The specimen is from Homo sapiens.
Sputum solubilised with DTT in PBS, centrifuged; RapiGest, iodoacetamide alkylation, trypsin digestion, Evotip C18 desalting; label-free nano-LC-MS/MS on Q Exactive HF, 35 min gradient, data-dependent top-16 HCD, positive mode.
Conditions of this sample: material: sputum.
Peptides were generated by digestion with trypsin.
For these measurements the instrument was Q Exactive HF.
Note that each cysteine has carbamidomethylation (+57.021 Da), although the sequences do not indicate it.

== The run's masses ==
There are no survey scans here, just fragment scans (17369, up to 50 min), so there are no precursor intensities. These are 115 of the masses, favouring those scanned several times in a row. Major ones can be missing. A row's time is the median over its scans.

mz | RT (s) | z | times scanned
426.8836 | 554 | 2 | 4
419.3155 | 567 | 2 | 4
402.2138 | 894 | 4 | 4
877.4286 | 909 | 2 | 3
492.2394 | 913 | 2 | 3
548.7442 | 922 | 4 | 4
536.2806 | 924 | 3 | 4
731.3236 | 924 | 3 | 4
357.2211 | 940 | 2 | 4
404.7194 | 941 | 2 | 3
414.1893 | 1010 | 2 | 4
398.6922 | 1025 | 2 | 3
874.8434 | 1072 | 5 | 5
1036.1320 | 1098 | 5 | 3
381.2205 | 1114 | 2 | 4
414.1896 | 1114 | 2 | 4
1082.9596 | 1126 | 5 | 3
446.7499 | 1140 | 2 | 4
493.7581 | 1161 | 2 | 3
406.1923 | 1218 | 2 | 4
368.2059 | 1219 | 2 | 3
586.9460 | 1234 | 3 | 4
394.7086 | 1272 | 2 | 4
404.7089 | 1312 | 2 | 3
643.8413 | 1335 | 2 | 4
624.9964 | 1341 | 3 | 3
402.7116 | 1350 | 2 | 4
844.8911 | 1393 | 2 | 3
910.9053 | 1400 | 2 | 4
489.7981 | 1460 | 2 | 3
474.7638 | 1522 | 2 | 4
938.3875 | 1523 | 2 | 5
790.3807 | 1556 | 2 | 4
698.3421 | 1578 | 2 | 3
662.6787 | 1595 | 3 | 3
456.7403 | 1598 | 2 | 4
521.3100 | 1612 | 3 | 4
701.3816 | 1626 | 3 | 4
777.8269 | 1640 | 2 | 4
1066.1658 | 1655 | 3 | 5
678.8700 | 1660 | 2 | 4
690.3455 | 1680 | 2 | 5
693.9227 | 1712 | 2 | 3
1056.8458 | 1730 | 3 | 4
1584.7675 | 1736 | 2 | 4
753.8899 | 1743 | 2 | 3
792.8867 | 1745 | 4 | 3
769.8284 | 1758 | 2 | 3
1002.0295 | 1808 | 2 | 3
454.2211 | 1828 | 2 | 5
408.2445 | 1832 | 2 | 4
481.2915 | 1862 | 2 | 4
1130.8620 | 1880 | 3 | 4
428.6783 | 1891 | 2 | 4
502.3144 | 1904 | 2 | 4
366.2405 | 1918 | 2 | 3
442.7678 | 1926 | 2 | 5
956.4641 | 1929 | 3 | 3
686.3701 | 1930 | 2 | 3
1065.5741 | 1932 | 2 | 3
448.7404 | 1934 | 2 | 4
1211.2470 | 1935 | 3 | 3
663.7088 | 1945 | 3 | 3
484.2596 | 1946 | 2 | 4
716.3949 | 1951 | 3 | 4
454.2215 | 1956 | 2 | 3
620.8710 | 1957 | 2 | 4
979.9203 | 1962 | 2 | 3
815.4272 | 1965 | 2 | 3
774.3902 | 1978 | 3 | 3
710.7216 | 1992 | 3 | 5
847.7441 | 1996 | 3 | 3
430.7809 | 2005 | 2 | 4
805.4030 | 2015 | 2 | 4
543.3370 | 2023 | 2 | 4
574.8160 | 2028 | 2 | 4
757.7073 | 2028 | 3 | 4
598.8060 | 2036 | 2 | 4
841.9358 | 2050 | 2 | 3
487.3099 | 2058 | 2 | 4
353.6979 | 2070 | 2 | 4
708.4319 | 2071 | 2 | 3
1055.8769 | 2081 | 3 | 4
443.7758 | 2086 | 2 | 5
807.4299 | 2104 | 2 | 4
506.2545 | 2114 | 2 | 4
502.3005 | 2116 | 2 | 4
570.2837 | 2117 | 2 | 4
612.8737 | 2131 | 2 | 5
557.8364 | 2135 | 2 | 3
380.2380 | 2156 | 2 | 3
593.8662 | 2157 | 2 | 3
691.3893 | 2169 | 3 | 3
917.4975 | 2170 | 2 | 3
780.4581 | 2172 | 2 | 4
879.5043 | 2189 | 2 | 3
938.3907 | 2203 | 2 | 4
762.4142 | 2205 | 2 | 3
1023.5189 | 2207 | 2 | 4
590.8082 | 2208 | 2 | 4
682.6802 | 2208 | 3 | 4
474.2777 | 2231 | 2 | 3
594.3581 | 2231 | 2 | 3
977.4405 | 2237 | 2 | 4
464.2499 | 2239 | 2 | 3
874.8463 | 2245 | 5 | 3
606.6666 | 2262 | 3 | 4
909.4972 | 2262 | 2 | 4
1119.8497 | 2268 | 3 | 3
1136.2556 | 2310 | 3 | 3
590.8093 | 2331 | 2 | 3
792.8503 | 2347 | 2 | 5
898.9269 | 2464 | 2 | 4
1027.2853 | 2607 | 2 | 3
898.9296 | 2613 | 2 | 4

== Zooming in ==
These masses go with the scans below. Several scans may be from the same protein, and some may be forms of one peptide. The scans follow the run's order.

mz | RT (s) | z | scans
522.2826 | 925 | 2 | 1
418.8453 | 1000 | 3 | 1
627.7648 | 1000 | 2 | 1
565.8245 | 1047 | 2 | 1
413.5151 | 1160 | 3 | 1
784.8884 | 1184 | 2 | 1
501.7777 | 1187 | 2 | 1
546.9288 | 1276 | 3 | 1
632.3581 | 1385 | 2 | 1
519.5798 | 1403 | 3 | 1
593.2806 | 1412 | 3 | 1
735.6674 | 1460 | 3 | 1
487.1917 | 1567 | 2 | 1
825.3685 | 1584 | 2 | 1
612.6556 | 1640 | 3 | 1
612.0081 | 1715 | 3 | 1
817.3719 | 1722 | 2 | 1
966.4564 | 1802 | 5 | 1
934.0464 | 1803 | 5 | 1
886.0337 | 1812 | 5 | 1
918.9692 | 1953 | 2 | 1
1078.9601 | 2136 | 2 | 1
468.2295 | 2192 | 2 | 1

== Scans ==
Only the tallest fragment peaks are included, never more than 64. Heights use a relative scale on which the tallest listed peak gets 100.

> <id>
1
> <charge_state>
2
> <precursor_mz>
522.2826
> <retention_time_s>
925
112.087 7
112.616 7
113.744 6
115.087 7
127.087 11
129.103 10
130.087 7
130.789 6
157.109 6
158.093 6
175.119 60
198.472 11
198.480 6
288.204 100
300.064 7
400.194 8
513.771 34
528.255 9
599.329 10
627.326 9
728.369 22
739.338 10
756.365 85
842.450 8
Peptide candidates:
#1 RNEQVEIR: firm
From: Complement C3 (C3, P01024)
Identified fragments:
* 112.09 = R-NH3 immonium
* 157.11 = y1-H2O
* 158.09 = y1-NH3
* 175.12 = y1
* 288.20 = y2
* 400.19 = b3
* 513.77 = parent-NH3²⁺
* 528.26 = b4
* 599.33 = a5
* 627.33 = b5
* 728.37 = a6
* 739.34 = b6-NH3
* 756.37 = b6

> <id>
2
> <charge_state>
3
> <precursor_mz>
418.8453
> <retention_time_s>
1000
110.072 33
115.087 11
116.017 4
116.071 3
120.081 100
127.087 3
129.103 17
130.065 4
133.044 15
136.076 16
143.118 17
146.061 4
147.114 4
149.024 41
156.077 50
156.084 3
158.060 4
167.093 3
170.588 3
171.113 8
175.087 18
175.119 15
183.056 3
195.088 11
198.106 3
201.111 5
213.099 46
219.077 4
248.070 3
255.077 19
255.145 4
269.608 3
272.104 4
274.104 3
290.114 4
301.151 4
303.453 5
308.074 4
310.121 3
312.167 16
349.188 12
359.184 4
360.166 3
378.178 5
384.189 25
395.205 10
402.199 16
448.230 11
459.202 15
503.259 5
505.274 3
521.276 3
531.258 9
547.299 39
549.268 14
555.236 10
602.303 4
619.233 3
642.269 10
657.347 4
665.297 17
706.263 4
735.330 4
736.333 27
Peptide candidates:
#1 KGDTFSCM(ox)VGH: firm
From: Immunoglobulin heavy constant alpha 1 (IGHA1, P01876)
Identified fragments:
* 110.07 = H immonium
* 120.08 = F immonium
* 133.04 = C(cam) immonium
* 156.08 = y1
* 195.09 = y2-H2O
* 213.10 = y2
* 248.07 = int(SC)
* 274.10 = int(GDT)
* 301.15 = b3
* 308.07 = int(CM(ox))
* 310.12 = y5²⁺
* 312.17 = y3
* 384.19 = b4-H2O
* 395.21 = y4-CH4SO
* 402.20 = b4
* 459.20 = y4
* 521.28 = a5
* 531.26 = b5-H2O
* 549.27 = b5
* 555.24 = y5-CH4SO
* 619.23 = y5
* 642.27 = y6-CH4SO
* 706.26 = y6

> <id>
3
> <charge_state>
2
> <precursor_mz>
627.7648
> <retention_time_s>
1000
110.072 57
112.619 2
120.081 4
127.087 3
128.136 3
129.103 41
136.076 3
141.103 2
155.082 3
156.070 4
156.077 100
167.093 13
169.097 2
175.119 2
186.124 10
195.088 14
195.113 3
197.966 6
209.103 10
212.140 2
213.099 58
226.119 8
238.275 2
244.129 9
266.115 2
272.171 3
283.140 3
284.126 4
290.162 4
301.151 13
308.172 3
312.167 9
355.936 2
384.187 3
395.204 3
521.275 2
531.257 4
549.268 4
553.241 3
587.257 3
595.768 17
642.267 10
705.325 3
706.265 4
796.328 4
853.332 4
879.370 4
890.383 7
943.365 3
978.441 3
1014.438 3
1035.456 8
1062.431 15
Same neutral mass as scan 2, at another charge and at about the same time. Recurring here: scan 2's b3, b5, y1, y2, y3 and y6.
Peptide candidates:
#1 KGDTFSCM(ox)VGH: firm
From: Immunoglobulin heavy constant alpha 1 (IGHA1, P01876)
Identified fragments:
* 110.07 = H immonium
* 120.08 = F immonium
* 156.08 = y1
* 169.10 = b2-NH3
* 186.12 = b2
* 195.09 = y2-H2O
* 213.10 = y2
* 283.14 = b3-H2O
* 284.13 = b3-NH3
* 301.15 = b3
* 312.17 = y3
* 384.19 = b4-H2O
* 395.20 = y4-CH4SO
* 521.28 = a5
* 531.26 = b5-H2O
* 549.27 = b5
* 595.77 = parent-CH4SO²⁺
* 642.27 = y6-CH4SO
* 706.27 = y6
* 796.33 = b7
* 853.33 = y7
* 879.37 = b8-CH4SO
* 890.38 = y8-CH4SO
* 943.37 = b8
* 978.44 = b9-CH4SO
* 1035.46 = b10-CH4SO
* 1062.43 = y10-CH4SO

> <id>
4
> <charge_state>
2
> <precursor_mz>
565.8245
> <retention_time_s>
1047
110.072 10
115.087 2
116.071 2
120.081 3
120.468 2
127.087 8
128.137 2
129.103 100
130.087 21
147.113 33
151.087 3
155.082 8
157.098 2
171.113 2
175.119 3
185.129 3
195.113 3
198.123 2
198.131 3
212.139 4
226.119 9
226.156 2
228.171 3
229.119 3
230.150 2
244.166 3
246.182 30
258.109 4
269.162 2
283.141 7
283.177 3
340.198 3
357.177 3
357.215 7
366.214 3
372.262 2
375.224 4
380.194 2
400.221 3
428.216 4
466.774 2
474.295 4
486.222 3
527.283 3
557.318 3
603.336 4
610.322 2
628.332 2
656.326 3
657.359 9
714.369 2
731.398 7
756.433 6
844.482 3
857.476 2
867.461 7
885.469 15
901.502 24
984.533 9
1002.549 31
Peptide candidates:
#1 KTGLQEVEVK: firm
From: Complement C3 (C3, P01024)
Identified fragments:
* 129.10 = y1-H2O
* 130.09 = y1-NH3
* 147.11 = y1
* 171.11 = int(GL)
* 212.14 = b2-H2O
* 228.17 = y2-H2O
* 229.12 = int(EV)
* 230.15 = b2
* 246.18 = y2
* 258.11 = int(QE)
* 269.16 = b3-H2O
* 357.18 = int(QEV)
* 357.22 = y3-H2O
* 375.22 = y3
* 400.22 = int(TGLQ)
* 428.22 = int(GLQE)
* 474.30 = y4
* 486.22 = int(QEVE)
* 557.32 = parent-NH3²⁺
* 603.34 = y5
* 657.36 = b6
* 714.37 = y6-NH3
* 731.40 = y6
* 756.43 = b7
* 844.48 = y7
* 857.48 = a8
* 867.46 = b8-H2O
* 885.47 = b8
* 901.50 = y8
* 984.53 = b9
* 1002.55 = y9

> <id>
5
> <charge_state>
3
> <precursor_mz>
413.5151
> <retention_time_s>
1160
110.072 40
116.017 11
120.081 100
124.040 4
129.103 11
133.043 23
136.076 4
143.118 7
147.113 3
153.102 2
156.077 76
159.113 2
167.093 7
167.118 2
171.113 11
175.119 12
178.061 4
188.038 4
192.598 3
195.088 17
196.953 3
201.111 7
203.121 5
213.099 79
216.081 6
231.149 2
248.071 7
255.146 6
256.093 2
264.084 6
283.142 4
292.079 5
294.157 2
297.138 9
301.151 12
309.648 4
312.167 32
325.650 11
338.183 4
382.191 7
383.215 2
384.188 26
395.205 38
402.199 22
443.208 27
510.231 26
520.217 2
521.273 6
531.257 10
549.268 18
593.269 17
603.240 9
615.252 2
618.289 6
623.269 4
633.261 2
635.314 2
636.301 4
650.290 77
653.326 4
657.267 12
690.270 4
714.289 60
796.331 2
Against scan 2, this peptide measures about 15.99 Da lighter. The peaks in common include scan 2's b3, b4, b5, y1, y2 and y3. Moved by the same mass: that scan's y4 to 443.21, y5 to 603.24, y6 to 690.27.
Peptide candidates:
#1 KGDTFSCMVGH: firm
From: Immunoglobulin heavy constant alpha 1 (IGHA1, P01876)
Identified fragments:
* 110.07 = H immonium
* 120.08 = F immonium
* 133.04 = C(cam) immonium
* 156.08 = y1
* 192.60 = b4-H2O²⁺
* 195.09 = y2-H2O
* 213.10 = y2
* 248.07 = int(SC)
* 264.08 = int(CM-CO)
* 283.14 = b3-H2O
* 292.08 = int(CM)
* 294.16 = y3-H2O
* 301.15 = b3
* 309.65 = b6-H2O²⁺
* 312.17 = y3
* 384.19 = b4-H2O
* 402.20 = b4
* 443.21 = y4
* 521.27 = a5
* 531.26 = b5-H2O
* 549.27 = b5
* 603.24 = y5
* 618.29 = b6-H2O
* 636.30 = b6
* 690.27 = y6
* 796.33 = b7

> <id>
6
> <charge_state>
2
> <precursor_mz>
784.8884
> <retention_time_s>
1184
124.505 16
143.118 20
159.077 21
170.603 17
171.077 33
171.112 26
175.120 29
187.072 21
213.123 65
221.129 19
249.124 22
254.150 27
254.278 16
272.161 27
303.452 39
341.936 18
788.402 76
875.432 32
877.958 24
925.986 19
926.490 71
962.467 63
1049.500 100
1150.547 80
Peptide candidates:
#1 GLTFTSSSGQQTAQR: firm
From: Complement C3 (C3, P01024)
Identified fragments:
* 143.12 = a2
* 171.11 = b2
* 175.12 = y1
* 221.13 = int(TF-CO)
* 249.12 = int(TF)
* 254.15 = b3-H2O
* 272.16 = b3
* 788.40 = y7
* 875.43 = y8
* 962.47 = y9
* 1049.50 = y10
* 1150.55 = y11

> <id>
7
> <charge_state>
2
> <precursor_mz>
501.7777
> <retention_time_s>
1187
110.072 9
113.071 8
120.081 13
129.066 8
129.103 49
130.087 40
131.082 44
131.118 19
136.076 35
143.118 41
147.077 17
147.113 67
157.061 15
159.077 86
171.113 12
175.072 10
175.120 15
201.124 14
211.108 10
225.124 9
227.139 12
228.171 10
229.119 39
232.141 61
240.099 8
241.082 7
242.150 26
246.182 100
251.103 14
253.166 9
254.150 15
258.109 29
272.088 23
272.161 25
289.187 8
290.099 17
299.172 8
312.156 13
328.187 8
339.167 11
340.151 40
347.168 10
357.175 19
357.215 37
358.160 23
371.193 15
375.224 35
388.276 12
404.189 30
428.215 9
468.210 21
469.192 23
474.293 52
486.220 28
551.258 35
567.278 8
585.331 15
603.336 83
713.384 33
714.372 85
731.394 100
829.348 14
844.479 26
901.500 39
Compared with scan 4, this peptide measures about 128.09 Da lighter. Recurring here: scan 4's y1, y2, y3, y4, y5, y6, y7 and y8.
Peptide candidates:
#1 TGLQEVEVK: firm
From: Complement C3 (C3, P01024)
Identified fragments:
* 129.10 = y1-H2O
* 130.09 = y1-NH3
* 131.08 = a2
* 143.12 = int(GL-CO)
* 147.11 = y1
* 159.08 = b2
* 171.11 = int(GL)
* 201.12 = int(EV-CO)
* 211.11 = int(EV-H2O)
* 228.17 = y2-H2O
* 229.12 = int(EV)
* 240.10 = int(QE-H2O)
* 242.15 = int(LQ)
* 246.18 = y2
* 254.15 = b3-H2O
* 258.11 = int(QE)
* 272.16 = b3
* 299.17 = int(GLQ)
* 328.19 = int(VEV)
* 339.17 = int(QEV-H2O)
* 340.15 = int(EVE-H2O)
* 357.18 = int(QEV)
* 357.22 = y3-H2O
* 358.16 = int(EVE)
* 371.19 = int(LQE)
* 375.22 = y3
* 428.22 = int(GLQE)
* 474.29 = y4
* 486.22 = int(QEVE)
* 585.33 = y5-H2O
* 603.34 = y5
* 713.38 = y6-H2O
* 714.37 = y6-NH3
* 731.39 = y6
* 844.48 = y7
* 901.50 = y8

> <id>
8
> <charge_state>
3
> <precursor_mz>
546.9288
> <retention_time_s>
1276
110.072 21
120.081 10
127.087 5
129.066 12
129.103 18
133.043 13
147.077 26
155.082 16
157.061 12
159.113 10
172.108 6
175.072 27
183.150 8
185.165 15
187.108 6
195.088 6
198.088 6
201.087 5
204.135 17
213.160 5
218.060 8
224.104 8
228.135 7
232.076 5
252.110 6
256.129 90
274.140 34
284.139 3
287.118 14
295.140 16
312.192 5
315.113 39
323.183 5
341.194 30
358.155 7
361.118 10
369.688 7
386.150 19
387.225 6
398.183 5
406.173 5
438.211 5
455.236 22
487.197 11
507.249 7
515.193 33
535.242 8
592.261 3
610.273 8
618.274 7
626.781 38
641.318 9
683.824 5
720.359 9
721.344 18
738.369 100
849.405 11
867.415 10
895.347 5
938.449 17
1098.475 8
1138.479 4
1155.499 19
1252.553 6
Peptide candidates:
#1 SSVLPGCAEPWNHGK: firm
From: Immunoglobulin heavy constant alpha 1 (IGHA1, P01876)
Identified fragments:
* 110.07 = H immonium
* 127.09 = int(PG-CO)
* 129.10 = y1-H2O
* 133.04 = C(cam) immonium
* 147.08 = a2
* 155.08 = int(PG)
* 157.06 = b2-H2O
* 175.07 = b2
* 185.17 = int(VL-CO)
* 187.11 = y2-NH3
* 195.09 = int(HG)
* 201.09 = int(AE)
* 204.14 = y2
* 213.16 = int(VL)
* 218.06 = int(GC)
* 232.08 = int(CA)
* 252.11 = int(NH)
* 256.13 = b3-H2O
* 274.14 = b3
* 284.14 = int(PW)
* 315.11 = int(PGC)
* 323.18 = y3-H2O
* 341.19 = y3
* 361.12 = int(CAE)
* 369.69 = y6²⁺
* 386.15 = int(PGCA)
* 387.23 = b4
* 398.18 = int(PWN)
* 438.21 = y4-NH3
* 455.24 = y4
* 515.19 = int(PGCAE)
* 535.24 = int(PWNH)
* 592.26 = int(PWNHG)
* 618.27 = y11-NH3²⁺
* 626.78 = y11²⁺
* 641.32 = y5
* 721.34 = y6-NH3
* 738.37 = y6
* 849.41 = y7-H2O
* 867.42 = y7
* 938.45 = y8
* 1098.48 = y9
* 1138.48 = y10-NH3
* 1155.50 = y10
* 1252.55 = y11

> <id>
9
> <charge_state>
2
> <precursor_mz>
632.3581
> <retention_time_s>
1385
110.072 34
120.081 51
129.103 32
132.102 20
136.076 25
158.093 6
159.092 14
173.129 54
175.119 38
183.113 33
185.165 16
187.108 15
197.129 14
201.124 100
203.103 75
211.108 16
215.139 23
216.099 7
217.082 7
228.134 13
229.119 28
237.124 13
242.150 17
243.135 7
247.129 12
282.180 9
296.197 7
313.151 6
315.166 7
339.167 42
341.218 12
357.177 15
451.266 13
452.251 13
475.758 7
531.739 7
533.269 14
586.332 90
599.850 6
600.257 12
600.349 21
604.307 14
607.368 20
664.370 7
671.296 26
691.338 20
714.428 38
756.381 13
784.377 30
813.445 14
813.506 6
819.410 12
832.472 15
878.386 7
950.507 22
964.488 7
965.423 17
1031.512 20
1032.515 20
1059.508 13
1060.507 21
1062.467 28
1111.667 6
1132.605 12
Peptide candidates:
#1 LSLHRPALEDL: firm
From: Immunoglobulin heavy constant alpha 1 (IGHA1, P01876) (or a close relative)
Identified fragments:
* 110.07 = H immonium
* 132.10 = y1
* 173.13 = a2
* 183.11 = b2-H2O
* 201.12 = b2
* 229.12 = y2-H2O
* 247.13 = y2
* 282.18 = int(PAL)
* 296.20 = b3-H2O
* 451.27 = b4
* 475.76 = y8²⁺
* 607.37 = b5
* 813.45 = y7
* 950.51 = y8
* 1132.61 = b10

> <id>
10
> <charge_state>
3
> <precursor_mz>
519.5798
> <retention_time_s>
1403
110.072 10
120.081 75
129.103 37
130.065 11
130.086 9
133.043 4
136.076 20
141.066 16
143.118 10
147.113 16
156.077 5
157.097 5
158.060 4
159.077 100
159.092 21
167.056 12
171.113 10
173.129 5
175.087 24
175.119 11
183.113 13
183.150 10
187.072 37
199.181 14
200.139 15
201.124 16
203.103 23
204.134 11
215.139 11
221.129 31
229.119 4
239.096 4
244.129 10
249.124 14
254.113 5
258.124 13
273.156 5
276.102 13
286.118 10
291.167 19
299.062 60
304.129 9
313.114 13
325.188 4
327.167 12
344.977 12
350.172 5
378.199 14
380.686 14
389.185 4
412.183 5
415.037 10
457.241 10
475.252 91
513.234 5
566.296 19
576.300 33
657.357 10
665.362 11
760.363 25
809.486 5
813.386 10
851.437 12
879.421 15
Peptide candidates:
#1 DASGVTFTW(ox)TPSSGK: fair
From: Immunoglobulin heavy constant alpha 1 (IGHA1, P01876), if the peptide is right
Identified fragments:
* 120.08 = F immonium
* 129.10 = y1-H2O
* 130.09 = y1-NH3
* 147.11 = y1
* 157.10 = int(GV)
* 159.08 = a2
* 159.09 = W immonium
* 173.13 = int(VT-CO)
* 183.11 = int(VT-H2O)
* 187.07 = b2
* 201.12 = int(VT)
* 204.13 = y2
* 221.13 = int(TF-CO)
* 244.13 = int(SGV)
* 249.12 = int(TF)
* 273.16 = y3-H2O
* 286.12 = int(TW(ox)-H2O)
* 291.17 = y3
* 304.13 = int(TW(ox))
* 313.11 = b4-H2O
* 350.17 = int(TFT)
* 378.20 = y4
* 380.69 = y7-H2O²⁺
* 412.18 = b5-H2O
* 457.24 = y5-H2O
* 475.25 = y5
* 513.23 = b6-H2O
* 576.30 = y6
* 760.36 = y7-H2O
* 879.42 = y8

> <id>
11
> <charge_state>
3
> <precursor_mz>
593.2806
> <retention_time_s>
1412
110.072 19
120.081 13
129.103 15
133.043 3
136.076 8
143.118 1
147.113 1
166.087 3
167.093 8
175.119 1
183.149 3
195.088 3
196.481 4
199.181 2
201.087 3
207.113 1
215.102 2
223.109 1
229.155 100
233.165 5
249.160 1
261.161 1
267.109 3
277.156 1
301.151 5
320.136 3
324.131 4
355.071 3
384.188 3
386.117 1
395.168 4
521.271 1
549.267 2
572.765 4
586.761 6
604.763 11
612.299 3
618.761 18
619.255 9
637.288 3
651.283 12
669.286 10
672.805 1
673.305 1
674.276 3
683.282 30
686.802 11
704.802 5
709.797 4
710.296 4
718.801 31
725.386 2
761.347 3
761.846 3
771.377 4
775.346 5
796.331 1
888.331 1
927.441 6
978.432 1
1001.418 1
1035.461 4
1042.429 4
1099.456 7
Compared with scan 3, the neutral mass is about 523.30 Da heavier. Shared peaks include that scan's b3, b5 and b7.
Peptide candidates:
#1 KGDTFSCM(ox)VGHEALPL: firm
From: Immunoglobulin heavy constant alpha 1 (IGHA1, P01876)
Identified fragments:
* 110.07 = H immonium
* 120.08 = F immonium
* 133.04 = C(cam) immonium
* 167.09 = int(GH-CO)
* 195.09 = int(GH)
* 201.09 = int(EA)
* 229.16 = y2
* 267.11 = int(HE)
* 301.15 = b3
* 324.13 = int(GHE)
* 384.19 = b4-H2O
* 395.17 = int(GHEA)
* 521.27 = a5
* 549.27 = b5
* 618.76 = b11²⁺
* 674.28 = b12-H2O²⁺
* 683.28 = b12²⁺
* 709.80 = b13-H2O²⁺
* 710.30 = b13-H2O²⁺+i
* 718.80 = b13²⁺
* 775.35 = b14²⁺
* 796.33 = b7
* 978.43 = b9-CH4SO
* 1035.46 = b10-CH4SO
* 1042.43 = b9
* 1099.46 = b10

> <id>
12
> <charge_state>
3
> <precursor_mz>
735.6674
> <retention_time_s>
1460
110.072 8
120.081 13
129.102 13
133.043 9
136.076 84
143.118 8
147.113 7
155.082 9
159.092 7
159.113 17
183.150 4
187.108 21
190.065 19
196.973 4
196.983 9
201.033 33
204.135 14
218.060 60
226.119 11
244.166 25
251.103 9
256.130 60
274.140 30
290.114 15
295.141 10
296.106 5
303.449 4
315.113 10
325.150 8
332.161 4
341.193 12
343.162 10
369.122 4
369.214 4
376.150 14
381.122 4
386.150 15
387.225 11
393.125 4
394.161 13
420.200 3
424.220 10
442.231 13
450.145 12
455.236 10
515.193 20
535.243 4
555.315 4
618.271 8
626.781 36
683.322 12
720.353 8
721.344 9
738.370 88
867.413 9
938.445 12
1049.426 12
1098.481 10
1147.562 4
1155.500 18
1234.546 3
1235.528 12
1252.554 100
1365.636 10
Compared with scan 8, this peptide measures about 566.22 Da heavier. Recurring here: scan 8's y4, y6, y7, y8, y9, y10, y11 and y11²⁺.
Peptide candidates:
#1 GCYSVSSVLPGCAEPWNHGK: firm
From: Immunoglobulin heavy constant alpha 1 (IGHA1, P01876)
Identified fragments:
* 110.07 = H immonium
* 129.10 = y1-H2O
* 133.04 = C(cam) immonium
* 136.08 = Y immonium
* 147.11 = y1
* 155.08 = int(PG)
* 159.09 = W immonium
* 187.11 = y2-NH3
* 190.07 = a2
* 204.14 = y2
* 218.06 = b2
* 251.10 = int(YS)
* 256.13 = int(SVS-H2O)
* 274.14 = int(SVS)
* 315.11 = int(PGC)
* 341.19 = y3
* 381.12 = b3
* 386.15 = int(PGCA)
* 387.23 = int(SSVL)
* 450.15 = b4-H2O
* 455.24 = y4
* 515.19 = int(PGCAE)
* 535.24 = int(PWNH)
* 618.27 = y11-NH3²⁺
* 626.78 = y11²⁺
* 683.32 = y12²⁺
* 721.34 = y6-NH3
* 738.37 = y6
* 867.41 = y7
* 938.45 = y8
* 1098.48 = y9
* 1155.50 = y10
* 1234.55 = y11-H2O
* 1235.53 = y11-NH3
* 1252.55 = y11
* 1365.64 = y12

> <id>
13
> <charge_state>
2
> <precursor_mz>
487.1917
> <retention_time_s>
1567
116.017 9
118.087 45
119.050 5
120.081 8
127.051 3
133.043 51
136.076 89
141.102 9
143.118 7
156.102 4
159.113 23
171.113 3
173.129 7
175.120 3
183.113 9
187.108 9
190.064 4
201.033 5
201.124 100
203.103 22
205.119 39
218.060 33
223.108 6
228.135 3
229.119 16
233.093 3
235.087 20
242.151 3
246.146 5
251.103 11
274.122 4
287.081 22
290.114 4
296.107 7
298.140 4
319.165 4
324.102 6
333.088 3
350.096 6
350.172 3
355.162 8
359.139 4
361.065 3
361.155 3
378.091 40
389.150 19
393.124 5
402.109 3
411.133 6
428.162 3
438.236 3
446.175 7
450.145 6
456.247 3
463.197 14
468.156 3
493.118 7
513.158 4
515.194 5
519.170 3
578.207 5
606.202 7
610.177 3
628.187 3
Peptide candidates:
#1 DLCGCYSV: firm
From: Immunoglobulin heavy constant alpha 1 (IGHA1, P01876) (or a close relative)
Identified fragments:
* 118.09 = y1
* 133.04 = C(cam) immonium
* 136.08 = Y immonium
* 187.11 = y2-H2O
* 190.06 = int(CG-CO)
* 201.12 = a2
* 205.12 = y2
* 218.06 = int(CG)
* 223.11 = int(YS-CO)
* 229.12 = b2
* 233.09 = int(YS-H2O)
* 251.10 = int(YS)
* 274.12 = int(LC)
* 296.11 = int(CY-CO)
* 324.10 = int(CY)
* 350.17 = y3-H2O
* 361.16 = a3
* 378.09 = int(CGC)
* 389.15 = b3
* 393.12 = int(CYS-H2O)
* 411.13 = int(CYS)
* 428.16 = b4-H2O
* 446.18 = b4
* 468.16 = int(GCYS)
* 578.21 = a5
* 606.20 = b5

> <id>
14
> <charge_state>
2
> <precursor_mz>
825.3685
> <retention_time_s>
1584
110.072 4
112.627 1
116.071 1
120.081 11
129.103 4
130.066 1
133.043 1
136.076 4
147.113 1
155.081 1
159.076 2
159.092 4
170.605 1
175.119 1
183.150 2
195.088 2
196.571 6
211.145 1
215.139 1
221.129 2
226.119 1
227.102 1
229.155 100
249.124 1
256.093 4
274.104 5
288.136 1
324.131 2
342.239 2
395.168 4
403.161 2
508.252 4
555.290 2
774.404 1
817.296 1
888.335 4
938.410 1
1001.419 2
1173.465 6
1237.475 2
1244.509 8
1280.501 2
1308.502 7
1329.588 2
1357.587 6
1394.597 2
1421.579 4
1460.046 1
Peptide candidates:
#1 GDTFSCM(ox)VGHEALPL: fair
From: Immunoglobulin heavy constant alpha 1 (IGHA1, P01876), if the peptide is right
Identified fragments:
* 110.07 = H immonium
* 120.08 = F immonium
* 133.04 = C(cam) immonium
* 195.09 = int(GH)
* 211.15 = y2-H2O
* 221.13 = int(TF-CO)
* 229.16 = y2
* 249.12 = int(TF)
* 256.09 = b3-H2O
* 274.10 = b3
* 324.13 = int(GHE)
* 342.24 = y3
* 395.17 = int(GHEA)
* 403.16 = b4-H2O
* 1173.47 = b11-CH4SO
* 1237.48 = b11
* 1244.51 = b12-CH4SO
* 1280.50 = a12
* 1308.50 = b12
* 1357.59 = b13-CH4SO
* 1421.58 = b13

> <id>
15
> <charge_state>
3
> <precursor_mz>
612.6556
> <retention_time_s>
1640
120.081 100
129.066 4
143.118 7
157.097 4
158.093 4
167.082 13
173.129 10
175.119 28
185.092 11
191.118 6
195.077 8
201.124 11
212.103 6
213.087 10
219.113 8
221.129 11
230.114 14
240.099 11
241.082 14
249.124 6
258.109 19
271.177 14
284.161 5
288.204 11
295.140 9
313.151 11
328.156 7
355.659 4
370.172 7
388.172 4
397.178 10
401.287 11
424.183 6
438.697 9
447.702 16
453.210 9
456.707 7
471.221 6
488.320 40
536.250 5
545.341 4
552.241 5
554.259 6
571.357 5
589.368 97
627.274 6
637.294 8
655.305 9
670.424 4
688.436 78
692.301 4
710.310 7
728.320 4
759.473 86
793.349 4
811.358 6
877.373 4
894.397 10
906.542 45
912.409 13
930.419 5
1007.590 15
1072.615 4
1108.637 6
Peptide candidates:
#1 QEPSQGTTTFAVTSILR: firm
From: Immunoglobulin heavy constant alpha 1 (IGHA1, P01876)
Identified fragments:
* 120.08 = F immonium
* 157.10 = int(PS-CO)
* 158.09 = y1-NH3
* 167.08 = int(PS-H2O)
* 173.13 = int(VT-CO)
* 175.12 = y1
* 185.09 = int(PS)
* 191.12 = int(FA-CO)
* 201.12 = int(VT)
* 219.11 = int(FA)
* 221.13 = int(TF-CO)
* 230.11 = a2
* 240.10 = b2-H2O
* 241.08 = b2-NH3
* 249.12 = int(TF)
* 258.11 = b2
* 271.18 = y2-NH3
* 288.20 = y2
* 295.14 = int(PSQ-H2O)
* 313.15 = int(PSQ)
* 370.17 = int(PSQG)
* 401.29 = y3
* 424.18 = b4-H2O
* 471.22 = int(PSQGT)
* 488.32 = y4
* 552.24 = b5-H2O
* 571.36 = y5-H2O
* 589.37 = y5
* 627.27 = b6
* 670.42 = y6-H2O
* 688.44 = y6
* 710.31 = b7-H2O
* 728.32 = b7
* 759.47 = y7
* 811.36 = b8-H2O
* 906.54 = y8
* 912.41 = b9-H2O
* 930.42 = b9
* 1007.59 = y9
* 1108.64 = y10

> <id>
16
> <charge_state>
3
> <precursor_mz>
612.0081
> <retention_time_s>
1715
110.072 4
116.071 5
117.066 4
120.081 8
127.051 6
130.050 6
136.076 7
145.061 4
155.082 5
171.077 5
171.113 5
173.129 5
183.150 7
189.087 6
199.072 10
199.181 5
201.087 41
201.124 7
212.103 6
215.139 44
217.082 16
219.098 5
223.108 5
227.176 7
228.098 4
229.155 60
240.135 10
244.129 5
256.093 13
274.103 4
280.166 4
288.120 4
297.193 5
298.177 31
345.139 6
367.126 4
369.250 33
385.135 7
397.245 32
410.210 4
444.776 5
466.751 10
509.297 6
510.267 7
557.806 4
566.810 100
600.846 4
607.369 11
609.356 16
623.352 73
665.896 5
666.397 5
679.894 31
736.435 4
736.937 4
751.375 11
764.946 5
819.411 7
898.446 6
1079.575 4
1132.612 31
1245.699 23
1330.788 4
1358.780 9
Against scan 9, this peptide measures about 570.30 Da heavier. The peaks in common include that scan's b2, b5 and b10.
Peptide candidates:
#1 LSLHRPALEDLLLGSEA: firm
From: Immunoglobulin heavy constant alpha 1 (IGHA1, P01876) (or a close relative)
Identified fragments:
* 110.07 = H immonium
* 117.07 = int(GS-CO)
* 127.05 = int(GS-H2O)
* 145.06 = int(GS)
* 171.11 = int(LG)
* 173.13 = a2
* 189.09 = int(SE-CO)
* 199.07 = int(SE-H2O)
* 199.18 = int(LL-CO)
* 201.09 = y2-H2O
* 201.12 = b2
* 217.08 = int(SE)
* 219.10 = y2
* 227.18 = int(LL)
* 256.09 = int(GSE-H2O)
* 274.10 = int(GSE)
* 288.12 = y3-H2O
* 345.14 = y4-H2O
* 444.78 = b8²⁺
* 509.30 = b9²⁺
* 557.81 = b10-H2O²⁺
* 566.81 = b10²⁺
* 607.37 = b5
* 623.35 = b11²⁺
* 679.89 = b12²⁺
* 736.44 = b13²⁺
* 736.94 = b13²⁺+i
* 764.95 = b14²⁺
* 1132.61 = b10
* 1245.70 = b11
* 1330.79 = a12
* 1358.78 = b12

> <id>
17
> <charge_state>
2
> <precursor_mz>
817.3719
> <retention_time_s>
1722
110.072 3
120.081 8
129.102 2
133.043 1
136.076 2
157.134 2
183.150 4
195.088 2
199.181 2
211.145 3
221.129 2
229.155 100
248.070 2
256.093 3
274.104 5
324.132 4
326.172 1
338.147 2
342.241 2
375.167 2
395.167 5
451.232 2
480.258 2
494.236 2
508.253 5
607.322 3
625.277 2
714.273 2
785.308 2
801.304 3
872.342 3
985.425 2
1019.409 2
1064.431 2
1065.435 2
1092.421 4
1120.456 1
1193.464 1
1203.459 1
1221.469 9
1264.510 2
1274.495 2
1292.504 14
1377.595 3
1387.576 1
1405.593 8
Peptide candidates:
#1 GDTFSCMVGHEALPL: good
From: Immunoglobulin heavy constant alpha 1 (IGHA1, P01876)
Identified fragments:
* 110.07 = H immonium
* 120.08 = F immonium
* 133.04 = C(cam) immonium
* 195.09 = int(GH)
* 211.15 = y2-H2O
* 229.16 = y2
* 248.07 = int(SC)
* 256.09 = b3-H2O
* 274.10 = b3
* 324.13 = int(GHE)
* 338.15 = int(HEA)
* 342.24 = y3
* 395.17 = int(GHEA)
* 451.23 = int(HEAL)
* 1064.43 = a10
* 1065.44 = a10+i
* 1092.42 = b10
* 1203.46 = b11-H2O
* 1221.47 = b11
* 1264.51 = a12
* 1274.50 = b12-H2O
* 1292.50 = b12
* 1377.60 = a13
* 1387.58 = b13-H2O
* 1405.59 = b13

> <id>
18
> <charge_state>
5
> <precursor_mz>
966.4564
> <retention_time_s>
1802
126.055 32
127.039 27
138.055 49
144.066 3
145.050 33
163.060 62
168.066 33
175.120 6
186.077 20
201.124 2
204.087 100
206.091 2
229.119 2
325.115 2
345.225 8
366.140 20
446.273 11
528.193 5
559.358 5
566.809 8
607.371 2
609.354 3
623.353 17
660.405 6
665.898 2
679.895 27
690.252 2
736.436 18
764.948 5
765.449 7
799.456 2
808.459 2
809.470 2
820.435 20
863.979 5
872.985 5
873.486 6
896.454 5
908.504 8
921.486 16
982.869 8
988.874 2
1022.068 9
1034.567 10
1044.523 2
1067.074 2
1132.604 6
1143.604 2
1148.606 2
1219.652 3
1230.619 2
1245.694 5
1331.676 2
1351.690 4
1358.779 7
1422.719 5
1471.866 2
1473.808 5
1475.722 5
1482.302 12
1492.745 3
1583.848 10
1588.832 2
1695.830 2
Peptide candidates:
#1 LSLHRPALEDLLLGSEAN(HexNAc2Hex9)LTCTLTGLR: good
From: Immunoglobulin heavy constant alpha 1 (IGHA1, P01876) (or a close relative)
Identified fragments:
* 138.06 = oxonium HexNAc fragment
* 144.07 = oxonium HexNAc fragment
* 168.07 = oxonium HexNAc-2H2O
* 175.12 = y1
* 186.08 = oxonium HexNAc-H2O
* 201.12 = b2
* 204.09 = oxonium HexNAc
* 229.12 = int(DL)
* 345.23 = y3
* 366.14 = oxonium HexHexNAc
* 446.27 = y4
* 528.19 = oxonium Hex2HexNAc
* 559.36 = y5
* 566.81 = b10²⁺
* 607.37 = b5
* 623.35 = b11²⁺
* 660.41 = y6
* 679.90 = b12²⁺
* 736.44 = b13²⁺
* 764.95 = b14²⁺
* 765.45 = b14²⁺+i
* 799.46 = b15-H2O²⁺
* 808.46 = b15²⁺
* 820.44 = y7
* 863.98 = b16-H2O²⁺
* 872.99 = b16²⁺
* 873.49 = b16²⁺+i
* 908.50 = b17²⁺
* 921.49 = y8
* 1022.07 = b19²⁺
* 1034.57 = y9
* 1132.60 = b10
* 1143.60 = b21-H2O²⁺
* 1148.61 = y10
* 1219.65 = y11
* 1245.69 = b11
* 1331.68 = y12-NH3
* 1358.78 = b12
* 1471.87 = b13
* 1475.72 = y14-NH3
* 1482.30 = Y0²⁺
* 1492.75 = y14
* 1583.85 = Y1²⁺

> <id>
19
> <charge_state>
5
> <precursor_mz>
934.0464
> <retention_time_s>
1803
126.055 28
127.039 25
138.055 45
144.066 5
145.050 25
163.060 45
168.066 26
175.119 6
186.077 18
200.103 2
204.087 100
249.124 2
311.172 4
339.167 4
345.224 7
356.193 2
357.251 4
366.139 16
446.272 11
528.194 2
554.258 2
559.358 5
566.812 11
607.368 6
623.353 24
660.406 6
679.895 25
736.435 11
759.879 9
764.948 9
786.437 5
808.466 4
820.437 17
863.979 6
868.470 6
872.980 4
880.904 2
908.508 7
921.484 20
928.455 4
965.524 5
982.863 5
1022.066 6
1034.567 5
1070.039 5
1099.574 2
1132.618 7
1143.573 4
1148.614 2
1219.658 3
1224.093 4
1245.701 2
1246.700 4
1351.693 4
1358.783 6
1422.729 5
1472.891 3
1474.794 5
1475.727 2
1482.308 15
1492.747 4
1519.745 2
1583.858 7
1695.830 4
Peptide candidates:
#1 LSLHRPALEDLLLGSEAN(HexNAc2Hex8)LTCTLTGLR: good
From: Immunoglobulin heavy constant alpha 1 (IGHA1, P01876) (or a close relative)
Identified fragments:
* 138.06 = oxonium HexNAc fragment
* 144.07 = oxonium HexNAc fragment
* 168.07 = oxonium HexNAc-2H2O
* 175.12 = y1
* 186.08 = oxonium HexNAc-H2O
* 204.09 = oxonium HexNAc
* 345.22 = y3
* 366.14 = oxonium HexHexNAc
* 446.27 = y4
* 528.19 = oxonium Hex2HexNAc
* 559.36 = y5
* 566.81 = b10²⁺
* 607.37 = b5
* 623.35 = b11²⁺
* 660.41 = y6
* 679.90 = b12²⁺
* 736.44 = b13²⁺
* 764.95 = b14²⁺
* 808.47 = b15²⁺
* 820.44 = y7
* 863.98 = b16-H2O²⁺
* 872.98 = b16²⁺
* 908.51 = b17²⁺
* 921.48 = y8
* 965.52 = b18²⁺
* 1022.07 = b19²⁺
* 1034.57 = y9
* 1132.62 = b10
* 1148.61 = y10
* 1219.66 = y11
* 1245.70 = b11
* 1358.78 = b12
* 1475.73 = y14-NH3
* 1482.31 = Y0²⁺
* 1492.75 = y14
* 1583.86 = Y1²⁺

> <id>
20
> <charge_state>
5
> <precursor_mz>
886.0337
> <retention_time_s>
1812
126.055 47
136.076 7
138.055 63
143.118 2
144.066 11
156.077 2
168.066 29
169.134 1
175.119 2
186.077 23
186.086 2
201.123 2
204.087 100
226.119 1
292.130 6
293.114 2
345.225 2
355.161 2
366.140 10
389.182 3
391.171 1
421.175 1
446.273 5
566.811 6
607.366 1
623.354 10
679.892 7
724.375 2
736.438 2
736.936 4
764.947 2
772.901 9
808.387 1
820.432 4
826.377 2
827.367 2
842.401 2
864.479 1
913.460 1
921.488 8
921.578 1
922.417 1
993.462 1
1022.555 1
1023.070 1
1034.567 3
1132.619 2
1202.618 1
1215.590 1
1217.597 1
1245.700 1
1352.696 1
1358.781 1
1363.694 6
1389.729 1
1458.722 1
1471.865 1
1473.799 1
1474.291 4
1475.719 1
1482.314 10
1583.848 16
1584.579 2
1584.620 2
Peptide candidates:
#1 LSLHRPALEDLLLGSEAN(HexNAc4Hex4)LTCTLTGLR picked at isotope +2: good
From: Immunoglobulin heavy constant alpha 1 (IGHA1, P01876) (or a close relative)
Identified fragments:
* 138.06 = oxonium HexNAc fragment
* 144.07 = oxonium HexNAc fragment
* 168.07 = oxonium HexNAc-2H2O
* 175.12 = y1
* 186.08 = oxonium HexNAc-H2O
* 186.09 = int(AN)
* 201.12 = b2
* 204.09 = oxonium HexNAc
* 345.23 = y3
* 366.14 = oxonium HexHexNAc
* 446.27 = y4
* 566.81 = b10²⁺
* 607.37 = b5
* 623.35 = b11²⁺
* 679.89 = b12²⁺
* 736.44 = b13²⁺
* 736.94 = b13²⁺+i
* 764.95 = b14²⁺
* 820.43 = y7
* 864.48 = b16-NH3²⁺
* 921.49 = y8
* 1034.57 = y9
* 1132.62 = b10
* 1202.62 = y11-NH3
* 1245.70 = b11
* 1358.78 = b12
* 1471.87 = b13
* 1475.72 = y14-NH3
* 1482.31 = Y0²⁺
* 1583.85 = Y1²⁺

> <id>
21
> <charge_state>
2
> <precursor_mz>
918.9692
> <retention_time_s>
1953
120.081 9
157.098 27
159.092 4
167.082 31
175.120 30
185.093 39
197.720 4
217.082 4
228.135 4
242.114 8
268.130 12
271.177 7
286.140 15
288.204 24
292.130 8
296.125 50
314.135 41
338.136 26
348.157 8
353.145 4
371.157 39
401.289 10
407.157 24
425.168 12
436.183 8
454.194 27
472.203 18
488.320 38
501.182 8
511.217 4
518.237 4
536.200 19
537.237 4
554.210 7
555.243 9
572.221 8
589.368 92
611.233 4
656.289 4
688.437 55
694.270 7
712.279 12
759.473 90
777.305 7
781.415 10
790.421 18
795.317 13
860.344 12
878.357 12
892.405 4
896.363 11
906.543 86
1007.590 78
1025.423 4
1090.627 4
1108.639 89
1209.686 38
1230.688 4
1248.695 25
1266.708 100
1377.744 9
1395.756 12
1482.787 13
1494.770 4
Relative to scan 15, this peptide measures about 0.98 Da heavier. Shared peaks include that scan's y3, y4, y5, y6, y7, y8, y9 and y10.
Peptide candidates:
#1 QEPSQ(deam)GTTTFAVTSILR: firm
From: Immunoglobulin heavy constant alpha 1 (IGHA1, P01876)
Identified fragments:
* 120.08 = F immonium
* 157.10 = int(PS-CO)
* 167.08 = int(PS-H2O)
* 175.12 = y1
* 185.09 = int(PS)
* 217.08 = int(SQ(deam))
* 271.18 = y2-NH3
* 288.20 = y2
* 296.13 = int(EPS-H2O)
* 314.14 = int(EPS)
* 338.14 = b3-NH3
* 371.16 = int(PSQ(deam)G)
* 401.29 = y3
* 425.17 = b4-NH3
* 472.20 = int(PSQ(deam)GT)
* 488.32 = y4
* 554.21 = b5-NH3
* 589.37 = y5
* 611.23 = b6-NH3
* 688.44 = y6
* 712.28 = b7-NH3
* 759.47 = y7
* 781.42 = y15-H2O²⁺
* 790.42 = y15²⁺
* 906.54 = y8
* 1007.59 = y9
* 1090.63 = y10-H2O
* 1108.64 = y10
* 1209.69 = y11
* 1248.70 = y12-H2O
* 1266.71 = y12
* 1377.74 = y13-H2O
* 1395.76 = y13
* 1482.79 = y14

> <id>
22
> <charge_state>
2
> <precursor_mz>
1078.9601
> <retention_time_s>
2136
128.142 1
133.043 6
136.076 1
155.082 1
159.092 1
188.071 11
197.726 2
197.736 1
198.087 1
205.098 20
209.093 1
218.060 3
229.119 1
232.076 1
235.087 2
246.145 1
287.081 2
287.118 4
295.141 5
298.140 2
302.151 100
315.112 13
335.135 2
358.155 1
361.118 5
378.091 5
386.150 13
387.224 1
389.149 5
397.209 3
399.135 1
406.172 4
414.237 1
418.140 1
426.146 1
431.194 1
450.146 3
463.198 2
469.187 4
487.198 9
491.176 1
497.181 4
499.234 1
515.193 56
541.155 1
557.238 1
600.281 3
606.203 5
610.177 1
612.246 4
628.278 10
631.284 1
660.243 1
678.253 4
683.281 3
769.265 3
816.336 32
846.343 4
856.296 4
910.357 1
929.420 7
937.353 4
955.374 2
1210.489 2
Compared with scan 13, this peptide measures about 1183.54 Da heavier. The peaks in common include that scan's b2, b3 and b5.
Peptide candidates:
#1 DLCGCYSVSSVLPGCAEPW: firm
From: Immunoglobulin heavy constant alpha 1 (IGHA1, P01876)
Identified fragments:
* 133.04 = C(cam) immonium
* 136.08 = Y immonium
* 155.08 = int(PG)
* 159.09 = W immonium
* 205.10 = y1
* 218.06 = int(CG)
* 229.12 = b2
* 232.08 = int(CA)
* 298.14 = int(AEP)
* 302.15 = y2
* 315.11 = int(PGC)
* 361.12 = int(CAE)
* 378.09 = int(CGC)
* 386.15 = int(PGCA)
* 387.22 = int(SSVL)
* 389.15 = b3
* 418.14 = int(GCAE)
* 431.19 = y3
* 491.18 = int(LCGC)
* 515.19 = int(PGCAE)
* 541.16 = int(CGCY)
* 606.20 = b5
* 612.25 = int(PGCAEP)
* 769.27 = b6
* 816.34 = y7
* 856.30 = b7
* 929.42 = y8
* 937.35 = b8-H2O
* 955.37 = b8
* 1210.49 = b11-H2O

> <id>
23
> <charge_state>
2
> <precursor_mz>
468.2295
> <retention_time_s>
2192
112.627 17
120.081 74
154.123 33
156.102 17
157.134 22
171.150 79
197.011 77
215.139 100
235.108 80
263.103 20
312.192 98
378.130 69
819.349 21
Peptide candidates:
#1 DFDFVPPV: firm
From: Complement C3 (C3, P01024)
Identified fragments:
* 120.08 = F immonium
* 215.14 = y2
* 235.11 = a2
* 263.10 = b2
* 312.19 = y3
* 378.13 = b3

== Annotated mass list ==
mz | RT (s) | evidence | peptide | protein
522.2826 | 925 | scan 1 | RNEQVEIR | C3
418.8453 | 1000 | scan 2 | KGDTFSCM(ox)VGH | IGHA1
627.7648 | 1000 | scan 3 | KGDTFSCM(ox)VGH | IGHA1
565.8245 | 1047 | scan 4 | KTGLQEVEVK | C3
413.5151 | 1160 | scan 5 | KGDTFSCMVGH | IGHA1
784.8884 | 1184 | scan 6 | GLTFTSSSGQQTAQR | C3
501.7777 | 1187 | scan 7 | TGLQEVEVK | C3
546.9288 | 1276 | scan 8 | SSVLPGCAEPWNHGK | IGHA1
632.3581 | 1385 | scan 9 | LSLHRPALEDL | IGHA1 (or a close relative)
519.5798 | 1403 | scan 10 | DASGVTFTW(ox)TPSSGK (uncertain) | IGHA1, if the peptide is right
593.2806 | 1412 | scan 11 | KGDTFSCM(ox)VGHEALPL | IGHA1
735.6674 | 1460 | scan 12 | GCYSVSSVLPGCAEPWNHGK | IGHA1
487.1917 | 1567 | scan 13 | DLCGCYSV | IGHA1 (or a close relative)
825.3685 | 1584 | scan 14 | GDTFSCM(ox)VGHEALPL (uncertain) | IGHA1, if the peptide is right
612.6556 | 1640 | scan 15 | QEPSQGTTTFAVTSILR | IGHA1
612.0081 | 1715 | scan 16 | LSLHRPALEDLLLGSEA | IGHA1 (or a close relative)
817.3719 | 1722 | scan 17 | GDTFSCMVGHEALPL | IGHA1
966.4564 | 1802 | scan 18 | LSLHRPALEDLLLGSEAN(HexNAc2Hex9)LTCTLTGLR | IGHA1 (or a close relative)
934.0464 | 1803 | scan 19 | LSLHRPALEDLLLGSEAN(HexNAc2Hex8)LTCTLTGLR | IGHA1 (or a close relative)
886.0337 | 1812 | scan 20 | LSLHRPALEDLLLGSEAN(HexNAc4Hex4)LTCTLTGLR picked at isotope +2 | IGHA1 (or a close relative)
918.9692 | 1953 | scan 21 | QEPSQ(deam)GTTTFAVTSILR | IGHA1
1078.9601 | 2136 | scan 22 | DLCGCYSVSSVLPGCAEPW | IGHA1
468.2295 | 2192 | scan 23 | DFDFVPPV | C3

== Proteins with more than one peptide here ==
- Scans 1, 4, 6, 7 and 23: 5 peptides of Complement C3 (C3, P01024). These scans cover residues 643-657, 841-848, 904-913 and 1245-1252 of its 1663 residues.
- Scans 2, 3, 5, 8, 9, 11, 12, 13, 15, 16, 17, 18, 19, 20, 21 and 22: 11 peptides of Immunoglobulin heavy constant alpha 1 (IGHA1, P01876). These scans cover residues 127-153, 178-200, 283-299 and 307-322 of its 398 residues. 4 of the peptides could also come from a close relative. Scans 10 and 14 may belong here too.